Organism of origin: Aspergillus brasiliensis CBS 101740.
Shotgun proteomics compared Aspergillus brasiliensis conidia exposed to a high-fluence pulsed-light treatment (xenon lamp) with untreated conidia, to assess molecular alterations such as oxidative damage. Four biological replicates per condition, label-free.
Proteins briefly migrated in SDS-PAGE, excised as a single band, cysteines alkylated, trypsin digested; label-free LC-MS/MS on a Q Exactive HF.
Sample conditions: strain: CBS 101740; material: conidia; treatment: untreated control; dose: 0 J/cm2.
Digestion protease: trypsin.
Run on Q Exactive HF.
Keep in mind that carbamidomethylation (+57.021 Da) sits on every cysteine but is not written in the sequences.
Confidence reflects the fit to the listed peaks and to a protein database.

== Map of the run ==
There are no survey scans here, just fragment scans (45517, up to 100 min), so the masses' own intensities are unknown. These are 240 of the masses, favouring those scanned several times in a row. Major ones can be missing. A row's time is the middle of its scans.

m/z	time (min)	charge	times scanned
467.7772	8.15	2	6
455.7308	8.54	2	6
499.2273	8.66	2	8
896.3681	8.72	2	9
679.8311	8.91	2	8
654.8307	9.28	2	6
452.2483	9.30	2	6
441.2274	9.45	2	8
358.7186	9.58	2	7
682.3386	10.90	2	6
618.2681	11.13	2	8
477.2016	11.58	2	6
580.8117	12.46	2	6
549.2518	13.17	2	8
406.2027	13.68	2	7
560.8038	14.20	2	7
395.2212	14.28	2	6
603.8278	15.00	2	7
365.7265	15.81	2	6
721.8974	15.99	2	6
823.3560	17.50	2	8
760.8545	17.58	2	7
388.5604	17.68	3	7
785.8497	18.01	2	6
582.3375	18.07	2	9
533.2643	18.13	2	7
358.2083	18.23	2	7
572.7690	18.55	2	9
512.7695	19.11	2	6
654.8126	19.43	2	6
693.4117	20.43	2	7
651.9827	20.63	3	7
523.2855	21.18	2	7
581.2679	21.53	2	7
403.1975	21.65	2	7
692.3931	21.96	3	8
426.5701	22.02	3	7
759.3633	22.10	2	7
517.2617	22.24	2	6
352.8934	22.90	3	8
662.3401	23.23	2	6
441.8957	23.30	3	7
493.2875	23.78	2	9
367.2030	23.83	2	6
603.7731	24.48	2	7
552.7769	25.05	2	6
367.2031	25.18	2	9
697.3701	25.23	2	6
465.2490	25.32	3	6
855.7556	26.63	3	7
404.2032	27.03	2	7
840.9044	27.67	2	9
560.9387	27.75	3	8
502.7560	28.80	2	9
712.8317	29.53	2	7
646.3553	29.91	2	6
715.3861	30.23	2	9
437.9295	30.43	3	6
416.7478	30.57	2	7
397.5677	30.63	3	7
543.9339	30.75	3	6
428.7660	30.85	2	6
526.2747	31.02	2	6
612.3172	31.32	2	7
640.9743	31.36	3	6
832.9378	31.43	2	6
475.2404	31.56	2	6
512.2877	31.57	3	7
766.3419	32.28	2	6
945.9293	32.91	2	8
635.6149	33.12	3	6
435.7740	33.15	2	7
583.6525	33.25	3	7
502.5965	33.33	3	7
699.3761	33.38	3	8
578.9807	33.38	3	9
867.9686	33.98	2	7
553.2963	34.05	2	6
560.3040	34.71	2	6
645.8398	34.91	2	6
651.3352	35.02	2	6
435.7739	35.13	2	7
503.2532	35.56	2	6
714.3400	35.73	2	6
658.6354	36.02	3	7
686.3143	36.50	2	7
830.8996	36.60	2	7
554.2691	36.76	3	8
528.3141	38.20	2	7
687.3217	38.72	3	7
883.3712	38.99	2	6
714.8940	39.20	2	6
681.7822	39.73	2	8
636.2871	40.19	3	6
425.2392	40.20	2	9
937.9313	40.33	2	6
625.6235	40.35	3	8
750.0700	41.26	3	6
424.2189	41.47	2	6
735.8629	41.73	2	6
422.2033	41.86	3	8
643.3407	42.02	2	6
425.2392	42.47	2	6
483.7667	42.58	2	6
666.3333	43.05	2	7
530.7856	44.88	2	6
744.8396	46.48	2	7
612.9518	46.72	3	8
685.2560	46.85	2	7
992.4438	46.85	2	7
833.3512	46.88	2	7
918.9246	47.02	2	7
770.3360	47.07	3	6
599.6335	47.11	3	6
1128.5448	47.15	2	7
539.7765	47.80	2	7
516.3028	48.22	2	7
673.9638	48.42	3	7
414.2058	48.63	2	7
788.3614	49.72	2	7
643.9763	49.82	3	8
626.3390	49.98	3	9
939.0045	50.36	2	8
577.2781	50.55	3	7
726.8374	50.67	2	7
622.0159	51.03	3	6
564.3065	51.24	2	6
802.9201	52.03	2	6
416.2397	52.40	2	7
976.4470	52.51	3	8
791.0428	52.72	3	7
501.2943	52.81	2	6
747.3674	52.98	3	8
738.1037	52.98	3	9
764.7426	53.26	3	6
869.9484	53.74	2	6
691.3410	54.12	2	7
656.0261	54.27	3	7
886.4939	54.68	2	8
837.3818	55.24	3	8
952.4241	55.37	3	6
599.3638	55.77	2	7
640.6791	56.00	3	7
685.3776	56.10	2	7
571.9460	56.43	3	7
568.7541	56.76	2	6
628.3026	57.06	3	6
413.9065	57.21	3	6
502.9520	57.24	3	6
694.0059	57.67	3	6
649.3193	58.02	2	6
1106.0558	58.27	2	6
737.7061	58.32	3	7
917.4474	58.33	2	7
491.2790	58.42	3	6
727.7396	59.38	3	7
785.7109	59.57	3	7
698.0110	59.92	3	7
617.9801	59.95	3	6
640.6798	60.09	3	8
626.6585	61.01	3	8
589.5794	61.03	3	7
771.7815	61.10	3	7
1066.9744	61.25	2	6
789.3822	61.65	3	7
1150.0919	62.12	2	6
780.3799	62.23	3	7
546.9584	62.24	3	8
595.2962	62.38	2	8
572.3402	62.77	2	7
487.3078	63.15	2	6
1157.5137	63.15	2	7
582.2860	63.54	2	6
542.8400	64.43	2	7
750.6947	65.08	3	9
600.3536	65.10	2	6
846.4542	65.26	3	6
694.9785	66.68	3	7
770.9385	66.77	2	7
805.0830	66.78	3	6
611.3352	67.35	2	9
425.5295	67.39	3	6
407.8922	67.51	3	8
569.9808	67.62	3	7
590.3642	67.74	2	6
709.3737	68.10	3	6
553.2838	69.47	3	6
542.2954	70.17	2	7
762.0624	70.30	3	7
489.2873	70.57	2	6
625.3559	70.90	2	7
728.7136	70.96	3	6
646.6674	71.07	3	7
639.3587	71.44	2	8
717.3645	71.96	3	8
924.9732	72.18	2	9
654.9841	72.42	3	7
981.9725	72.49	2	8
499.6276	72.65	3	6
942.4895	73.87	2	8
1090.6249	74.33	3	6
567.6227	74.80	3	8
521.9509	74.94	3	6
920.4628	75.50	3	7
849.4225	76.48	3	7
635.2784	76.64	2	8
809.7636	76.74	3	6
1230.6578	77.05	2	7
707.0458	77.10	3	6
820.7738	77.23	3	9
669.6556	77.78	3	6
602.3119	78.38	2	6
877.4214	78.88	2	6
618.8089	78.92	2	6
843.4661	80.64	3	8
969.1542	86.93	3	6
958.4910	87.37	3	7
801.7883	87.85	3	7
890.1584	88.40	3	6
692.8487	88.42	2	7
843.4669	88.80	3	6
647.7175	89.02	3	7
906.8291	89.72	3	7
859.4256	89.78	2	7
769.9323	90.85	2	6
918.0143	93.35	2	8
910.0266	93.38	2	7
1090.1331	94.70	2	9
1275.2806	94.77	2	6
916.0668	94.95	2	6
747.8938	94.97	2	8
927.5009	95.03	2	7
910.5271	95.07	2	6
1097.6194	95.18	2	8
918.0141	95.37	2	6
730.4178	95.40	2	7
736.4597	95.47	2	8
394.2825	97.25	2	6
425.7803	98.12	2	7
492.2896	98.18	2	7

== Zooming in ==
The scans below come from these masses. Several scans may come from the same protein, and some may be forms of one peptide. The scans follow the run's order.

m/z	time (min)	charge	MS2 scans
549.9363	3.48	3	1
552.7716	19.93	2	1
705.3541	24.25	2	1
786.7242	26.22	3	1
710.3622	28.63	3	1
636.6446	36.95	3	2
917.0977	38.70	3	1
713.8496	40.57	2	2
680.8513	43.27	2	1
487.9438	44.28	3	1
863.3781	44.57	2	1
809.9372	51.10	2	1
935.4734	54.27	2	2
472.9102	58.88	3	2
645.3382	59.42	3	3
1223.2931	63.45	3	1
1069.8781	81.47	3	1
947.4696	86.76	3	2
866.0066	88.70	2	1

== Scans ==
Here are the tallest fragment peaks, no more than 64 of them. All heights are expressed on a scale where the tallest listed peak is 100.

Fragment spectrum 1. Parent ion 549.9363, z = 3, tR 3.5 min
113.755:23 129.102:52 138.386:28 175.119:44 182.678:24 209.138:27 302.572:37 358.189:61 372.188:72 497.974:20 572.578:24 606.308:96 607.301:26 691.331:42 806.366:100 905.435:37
Peaks accounted for:
- 175.119: y_1
- 691.331: y_7
- 806.366: y_8
- 905.435: y_9
- 606.308: b_6
- 372.188: b_7(2+)
Best match: GSRPAHHVDASGSVDR (fairly high)
From: 40S ribosomal protein S19 (ASPBRDRAFT_129408, A0A1L9UFX8)

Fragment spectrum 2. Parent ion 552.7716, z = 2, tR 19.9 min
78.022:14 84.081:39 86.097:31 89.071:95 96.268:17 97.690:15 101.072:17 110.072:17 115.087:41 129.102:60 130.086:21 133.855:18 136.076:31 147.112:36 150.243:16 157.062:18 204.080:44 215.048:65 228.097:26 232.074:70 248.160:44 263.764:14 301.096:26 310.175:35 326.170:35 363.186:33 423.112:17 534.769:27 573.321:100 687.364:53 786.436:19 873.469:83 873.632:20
Peaks accounted for:
- 147.112: y_1
- 248.160: y_2
- 363.186: y_3
- 573.321: y_5
- 687.364: y_6
- 786.436: y_7
- 873.469: y_8
- 232.074: b_2
- 129.102: y_1-H2O
- 130.086: y_1-NH3
- 301.096: b_3-H2O
- 204.080: a_2
- 326.170: internal PID
- 84.081: immonium K-NH3
- 86.097: immonium L/I
Best match: ACSVNPIDTK (high)
From: Enoyl reductase (ER) domain-containing protein (ASPBRDRAFT_131142, A0A1L9UDJ8)

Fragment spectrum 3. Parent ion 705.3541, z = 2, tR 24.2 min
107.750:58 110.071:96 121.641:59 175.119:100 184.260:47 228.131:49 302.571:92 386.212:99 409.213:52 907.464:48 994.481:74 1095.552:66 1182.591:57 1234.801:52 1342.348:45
Peaks accounted for:
- 175.119: y_1
- 409.213: y_3
- 907.464: y_8
- 994.481: y_9
- 1095.552: y_10
- 1182.591: y_11
- 228.131: b_2
Best match: INSTSQGEIAYAR (high)
From: BTB domain-containing protein (ASPBRDRAFT_34341, A0A1L9U7A0)

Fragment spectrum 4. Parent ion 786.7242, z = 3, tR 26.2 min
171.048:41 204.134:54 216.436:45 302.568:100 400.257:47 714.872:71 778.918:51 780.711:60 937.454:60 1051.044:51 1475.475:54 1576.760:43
Peaks accounted for:
- 204.134: y_2
- 400.257: y_4
- 714.872: y_13(2+)
- 778.918: y_14(2+)
- 937.454: y_17(2+)
- 1051.044: y_19(2+)
- 780.711: prec-H2O(3+)
Best match: EAGNLSDDKPEPVRGTYEPVGK (fairly high)
From: Actin binding protein (ASPBRDRAFT_49283, A0A1L9U2R1)

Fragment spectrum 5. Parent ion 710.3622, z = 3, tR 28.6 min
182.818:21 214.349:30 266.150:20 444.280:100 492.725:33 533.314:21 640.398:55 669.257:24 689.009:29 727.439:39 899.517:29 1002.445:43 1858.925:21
Peaks accounted for:
- 444.280: y_4
- 640.398: y_6
- 727.439: y_7
- 899.517: y_9
- 1002.445: b_9
- 492.725: b_9-H2O(2+)
Best match: VASDRQEDTVETASPVPVTK (fairly high)
From: Actin binding protein (ASPBRDRAFT_49283, A0A1L9U2R1)

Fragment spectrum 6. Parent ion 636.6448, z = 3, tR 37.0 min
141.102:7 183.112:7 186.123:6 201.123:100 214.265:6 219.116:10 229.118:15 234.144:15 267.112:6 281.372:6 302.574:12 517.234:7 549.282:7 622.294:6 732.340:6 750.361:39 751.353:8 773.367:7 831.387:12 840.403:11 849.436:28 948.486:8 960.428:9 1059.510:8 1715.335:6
Peaks accounted for:
- 234.144: y_2
- 549.282: y_5
- 750.361: y_7
- 849.436: y_8
- 948.486: y_9
- 840.403: y_16(2+)
- 229.118: b_2
- 960.428: b_9
- 1059.510: b_10
- 732.340: y_7-H2O
- 831.387: y_16-H2O(2+)
- 201.123: a_2
- 186.123: internal GK
Best match: DITDGKDSQVVSNSLDSK (fairly high)
From: Ribosomal protein S13p/S18e (ASPBRDRAFT_205622, A0A1L9UNP1)

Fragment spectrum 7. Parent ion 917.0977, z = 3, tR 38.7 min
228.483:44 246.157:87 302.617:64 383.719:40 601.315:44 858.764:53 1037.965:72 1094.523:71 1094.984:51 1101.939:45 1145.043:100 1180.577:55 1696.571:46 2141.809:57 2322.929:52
Peaks accounted for:
- 246.157: y_2
- 1037.965: y_17(2+)
- 1094.523: y_18(2+)
- 1145.043: y_19(2+)
- 1180.577: y_20(2+)
Best match: EMQATLDQQSENLREDKEEIDAR selected as M+1 (low)
From: RRM domain-containing protein (ASPBRDRAFT_175037, A0A1L9UQJ6), if the peptide is right

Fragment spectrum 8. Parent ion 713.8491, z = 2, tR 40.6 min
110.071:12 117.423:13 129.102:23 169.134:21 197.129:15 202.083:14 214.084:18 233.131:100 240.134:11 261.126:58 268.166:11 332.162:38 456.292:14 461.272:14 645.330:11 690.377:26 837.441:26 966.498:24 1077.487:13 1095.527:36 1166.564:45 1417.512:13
Peaks accounted for:
- 461.272: y_4
- 690.377: y_7
- 837.441: y_8
- 966.498: y_9
- 1095.527: y_10
- 1166.564: y_11
- 261.126: b_2
- 332.162: b_3
- 129.102: y_1-H2O
- 197.129: b_2-CH4SO
- 268.166: b_3-CH4SO
- 233.131: a_2
- 202.083: internal SN
Best match: M[Oxidation]LAEEFGTASNIK (high)
From: eRF1/Pelota-like N-terminal domain-containing protein (ASPBRDRAFT_58106, A0A1L9UAQ8)

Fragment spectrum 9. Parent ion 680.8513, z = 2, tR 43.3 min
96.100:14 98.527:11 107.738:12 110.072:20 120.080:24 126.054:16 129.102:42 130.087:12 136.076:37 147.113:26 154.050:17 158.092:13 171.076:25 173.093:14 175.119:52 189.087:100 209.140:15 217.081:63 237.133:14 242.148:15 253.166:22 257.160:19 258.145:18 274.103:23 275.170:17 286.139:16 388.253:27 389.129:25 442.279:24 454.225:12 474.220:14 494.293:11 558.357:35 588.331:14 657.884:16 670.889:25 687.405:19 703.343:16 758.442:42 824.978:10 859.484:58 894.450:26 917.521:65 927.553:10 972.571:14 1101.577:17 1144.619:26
Peaks accounted for:
- 147.113: y_1
- 275.170: y_2
- 388.253: y_3
- 558.357: y_5
- 687.405: y_6
- 758.442: y_7
- 859.484: y_8
- 972.571: y_9
- 1144.619: y_11
- 217.081: b_2
- 274.103: b_3
- 389.129: b_4
- 129.102: y_1-H2O
- 130.087: y_1-NH3
- 257.160: y_2-H2O
- 258.145: y_2-NH3
- 189.087: a_2
- 173.093: internal TA
- 242.148: internal IQ
- 286.139: internal GDL
Best match: SEGDLTAEGIIQK (high)
From: Actin binding protein (ASPBRDRAFT_49283, A0A1L9U2R1)

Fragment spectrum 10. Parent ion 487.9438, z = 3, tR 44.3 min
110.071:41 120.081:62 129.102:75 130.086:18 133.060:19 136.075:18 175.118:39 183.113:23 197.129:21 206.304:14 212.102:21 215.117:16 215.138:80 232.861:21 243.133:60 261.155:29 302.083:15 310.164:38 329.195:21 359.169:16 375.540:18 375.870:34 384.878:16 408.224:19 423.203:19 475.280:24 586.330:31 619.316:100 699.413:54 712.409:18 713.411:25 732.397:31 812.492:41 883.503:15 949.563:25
Peaks accounted for:
- 175.118: y_1
- 329.195: y_3
- 586.330: y_6
- 699.413: y_7
- 812.492: y_8
- 949.563: y_9
- 475.280: y_9(2+)
- 215.117: y_2-NH3
- 110.071: immonium H
Best match: LNDAVHILVGTPGR (fairly high)
From: RNA helicase (ASPBRDRAFT_112213, A0A1L9V395)

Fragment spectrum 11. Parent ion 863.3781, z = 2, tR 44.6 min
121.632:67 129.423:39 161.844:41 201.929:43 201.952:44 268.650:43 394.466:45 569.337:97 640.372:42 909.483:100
Peaks accounted for:
- 569.337: y_5
- 640.372: y_6
- 909.483: y_9
Best match: NDDNDGWGPDAPPVTR (low)
From: Actin binding protein (ASPBRDRAFT_49283, A0A1L9U2R1), if the peptide is right

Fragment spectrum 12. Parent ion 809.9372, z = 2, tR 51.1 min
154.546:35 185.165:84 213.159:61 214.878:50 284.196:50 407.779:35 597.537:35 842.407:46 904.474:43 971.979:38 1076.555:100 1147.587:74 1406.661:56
Peaks accounted for:
- 904.474: y_8
- 1076.555: y_10
- 1147.587: y_11
- 213.159: b_2
- 284.196: b_3
- 185.165: a_2
Best match: VIASTATATSLEEAVR (fairly high)
From: ATP-grasp domain-containing protein (ASPBRDRAFT_209585, A0A1L9UC21)

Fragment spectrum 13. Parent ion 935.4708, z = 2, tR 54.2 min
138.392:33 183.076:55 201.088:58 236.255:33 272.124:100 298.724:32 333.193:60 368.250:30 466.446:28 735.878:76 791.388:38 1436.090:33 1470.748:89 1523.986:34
Peaks accounted for:
- 333.193: y_2
- 1470.748: y_12
- 735.878: y_12(2+)
- 201.088: b_2
- 272.124: b_3
- 791.388: y_13-NH3(2+)
- 183.076: b_2-H2O
Best match: [Acetyl]-SAAQPNEAEKNIEIWK (fairly high)
From: eRF1/Pelota-like N-terminal domain-containing protein (ASPBRDRAFT_58106, A0A1L9UAQ8)

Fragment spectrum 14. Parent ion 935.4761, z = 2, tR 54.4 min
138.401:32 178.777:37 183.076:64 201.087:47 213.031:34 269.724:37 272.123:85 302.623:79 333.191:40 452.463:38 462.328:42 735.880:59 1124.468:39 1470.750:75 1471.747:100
The same precursor as scan 13 and at about the same time. Recurring here: that scan's b_2, b_3, y_2, y_12 and y_12(2+).
Peaks accounted for:
- 333.191: y_2
- 1470.750: y_12
- 735.880: y_12(2+)
- 201.087: b_2
- 272.123: b_3
- 183.076: b_2-H2O
- 1471.747: y_12+i
Best match: [Acetyl]-SAAQPNEAEKNIEIWK (fairly high)
From: eRF1/Pelota-like N-terminal domain-containing protein (ASPBRDRAFT_58106, A0A1L9UAQ8)

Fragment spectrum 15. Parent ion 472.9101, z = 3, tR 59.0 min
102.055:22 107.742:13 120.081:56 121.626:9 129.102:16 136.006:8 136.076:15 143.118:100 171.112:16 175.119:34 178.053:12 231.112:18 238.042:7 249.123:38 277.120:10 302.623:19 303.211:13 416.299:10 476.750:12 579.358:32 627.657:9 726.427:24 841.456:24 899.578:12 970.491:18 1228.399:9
Peaks accounted for:
- 175.119: y_1
- 303.211: y_2
- 416.299: y_3
- 579.358: y_4
- 726.427: y_5
- 841.456: y_6
- 970.491: y_7
- 171.112: b_2
- 476.750: y_7-H2O(2+)
- 143.118: a_2
- 102.055: immonium E
- 120.081: immonium F
- 136.076: immonium Y
Best match: GLEFEDFYIKR (high)
From: RNA helicase (ASPBRDRAFT_112213, A0A1L9V395)

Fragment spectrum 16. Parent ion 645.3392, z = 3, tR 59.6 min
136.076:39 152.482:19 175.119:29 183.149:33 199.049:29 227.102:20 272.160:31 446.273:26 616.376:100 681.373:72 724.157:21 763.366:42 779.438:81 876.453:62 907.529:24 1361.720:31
Peaks accounted for:
- 175.119: y_1
- 616.376: y_5
- 1361.720: y_11
- 681.373: y_11(2+)
Best match: [Gln->pyro-Glu]-QNISFRFFSAHLAKER (fairly high)
From: CP-type G domain-containing protein (ASPBRDRAFT_199114, A0A1L9UAG8)

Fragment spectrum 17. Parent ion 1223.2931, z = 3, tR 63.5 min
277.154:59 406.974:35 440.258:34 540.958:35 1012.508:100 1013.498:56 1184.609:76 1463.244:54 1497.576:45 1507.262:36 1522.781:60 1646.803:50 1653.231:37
Peaks accounted for:
- 1012.508: y_10
- 1184.609: y_12
- 1522.781: y_15
- 1463.244: y_28(2+)
- 277.154: b_2
Best match: LYVYDSPDTIPRPISNPSQPQITAPAANANIGER selected as M+2 (low)
From: RNA helicase (ASPBRDRAFT_112213, A0A1L9V395), if the peptide is right

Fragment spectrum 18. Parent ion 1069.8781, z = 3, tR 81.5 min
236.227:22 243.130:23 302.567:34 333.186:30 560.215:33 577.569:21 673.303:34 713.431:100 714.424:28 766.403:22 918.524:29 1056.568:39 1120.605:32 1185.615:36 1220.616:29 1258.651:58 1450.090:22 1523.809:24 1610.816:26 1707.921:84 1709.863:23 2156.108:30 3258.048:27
Peaks accounted for:
- 333.186: y_3
- 713.431: y_7
- 1707.921: y_16
- 918.524: y_17(2+)
- 1056.568: y_19(2+)
- 1120.605: y_21(2+)
- 1258.651: y_23(2+)
- 243.130: b_2
- 560.215: b_5-H2O
- 673.303: b_6-H2O
Best match: ELMM[Oxidation]GIFEAGFEKPSPIQEETIPVALTGR selected as M+1 (low); alternatively ELM[Oxidation]MGIFEAGFEKPSPIQEETIPVALTGR selected as M+1 (very low)
The doubt is over which residue is modified.
From: RNA helicase (ASPBRDRAFT_112213, A0A1L9V395)

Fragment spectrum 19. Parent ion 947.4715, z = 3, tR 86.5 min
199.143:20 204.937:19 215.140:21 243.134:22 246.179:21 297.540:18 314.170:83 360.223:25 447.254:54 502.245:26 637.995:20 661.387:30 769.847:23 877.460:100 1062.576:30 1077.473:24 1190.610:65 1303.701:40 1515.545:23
Peaks accounted for:
- 246.179: y_2
- 360.223: y_3
- 447.254: y_4
- 661.387: y_6
- 877.460: y_8
- 1190.610: y_11
- 1303.701: y_12
- 199.143: b_2
- 314.170: b_3
- 1077.473: b_11
- 215.140: internal TL
- 243.134: internal IE
Best match: VVDVSYGGENGFNQAIELASETLSNVK (fairly high)
From: eRF1/Pelota-like N-terminal domain-containing protein (ASPBRDRAFT_58106, A0A1L9UAQ8)

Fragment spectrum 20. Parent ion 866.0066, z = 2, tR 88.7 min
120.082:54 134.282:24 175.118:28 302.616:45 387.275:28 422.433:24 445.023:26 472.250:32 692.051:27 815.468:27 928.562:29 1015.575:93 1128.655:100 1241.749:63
Peaks accounted for:
- 175.118: y_1
- 387.275: y_3
- 815.468: y_7
- 928.562: y_8
- 1015.575: y_9
- 1128.655: y_10
- 1241.749: y_11
- 472.250: b_5-H2O
- 120.082: immonium F
Best match: AFGTLILSIEALDVLR (fairly high)
From: Uncharacterized protein (ASPBRDRAFT_54238, A0A1L9ULB1)

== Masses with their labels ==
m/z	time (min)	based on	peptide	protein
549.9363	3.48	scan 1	GSRPAHHVDASGSVDR	40S ribosomal protein S19 (A0A1L9UFX8)
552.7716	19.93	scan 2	ACSVNPIDTK	Enoyl reductase (ER) domain-containing protein (A0A1L9UDJ8)
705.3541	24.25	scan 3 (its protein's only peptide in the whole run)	INSTSQGEIAYAR	BTB domain-containing protein (A0A1L9U7A0) (rests on one peptide)
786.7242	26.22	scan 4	EAGNLSDDKPEPVRGTYEPVGK	Actin binding protein (A0A1L9U2R1)
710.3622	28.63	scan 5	VASDRQEDTVETASPVPVTK	Actin binding protein (A0A1L9U2R1)
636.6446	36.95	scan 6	DITDGKDSQVVSNSLDSK	Ribosomal protein S13p/S18e (A0A1L9UNP1)
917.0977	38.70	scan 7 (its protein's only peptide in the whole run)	EMQATLDQQSENLREDKEEIDAR selected as M+1 (uncertain)	RRM domain-containing protein (A0A1L9UQJ6), if the peptide is right (rests on one peptide)
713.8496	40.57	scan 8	M[Oxidation]LAEEFGTASNIK	eRF1/Pelota-like N-terminal domain-containing protein (A0A1L9UAQ8)
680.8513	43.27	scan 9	SEGDLTAEGIIQK	Actin binding protein (A0A1L9U2R1)
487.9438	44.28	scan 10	LNDAVHILVGTPGR	RNA helicase (A0A1L9V395)
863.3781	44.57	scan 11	NDDNDGWGPDAPPVTR (uncertain)	Actin binding protein (A0A1L9U2R1), if the peptide is right
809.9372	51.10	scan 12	VIASTATATSLEEAVR	ATP-grasp domain-containing protein (A0A1L9UC21)
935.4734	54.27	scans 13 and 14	[Acetyl]-SAAQPNEAEKNIEIWK	eRF1/Pelota-like N-terminal domain-containing protein (A0A1L9UAQ8)
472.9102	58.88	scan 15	GLEFEDFYIKR	RNA helicase (A0A1L9V395)
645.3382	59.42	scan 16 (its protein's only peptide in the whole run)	[Gln->pyro-Glu]-QNISFRFFSAHLAKER	CP-type G domain-containing protein (A0A1L9UAG8) (rests on one peptide)
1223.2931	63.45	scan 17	LYVYDSPDTIPRPISNPSQPQITAPAANANIGER selected as M+2 (uncertain)	RNA helicase (A0A1L9V395), if the peptide is right
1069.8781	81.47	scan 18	ELMM[Oxidation]GIFEAGFEKPSPIQEETIPVALTGR selected as M+1 (site uncertain)	RNA helicase (A0A1L9V395)
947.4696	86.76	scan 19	VVDVSYGGENGFNQAIELASETLSNVK	eRF1/Pelota-like N-terminal domain-containing protein (A0A1L9UAQ8)
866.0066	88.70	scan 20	AFGTLILSIEALDVLR	Uncharacterized protein (A0A1L9ULB1)

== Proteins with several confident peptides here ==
- Scans 4, 5 and 9: 3 peptides of Actin binding protein (ASPBRDRAFT_49283, A0A1L9U2R1). These scans cover residues 141-153, 286-307 and 689-708 of its 791 residues. Scan 11 may belong here too.
- Scans 8, 13, 14 and 19: 3 peptides of eRF1/Pelota-like N-terminal domain-containing protein (ASPBRDRAFT_58106, A0A1L9UAQ8). These scans cover residues 2-17, 52-64 and 254-280 of its 496 residues.
- Scans 10, 15 and 18: 3 peptides of RNA helicase (ASPBRDRAFT_112213, A0A1L9V395). These scans cover residues 1040-1079 and 1156-1169 of its 1467 residues. Scan 17 may belong here too.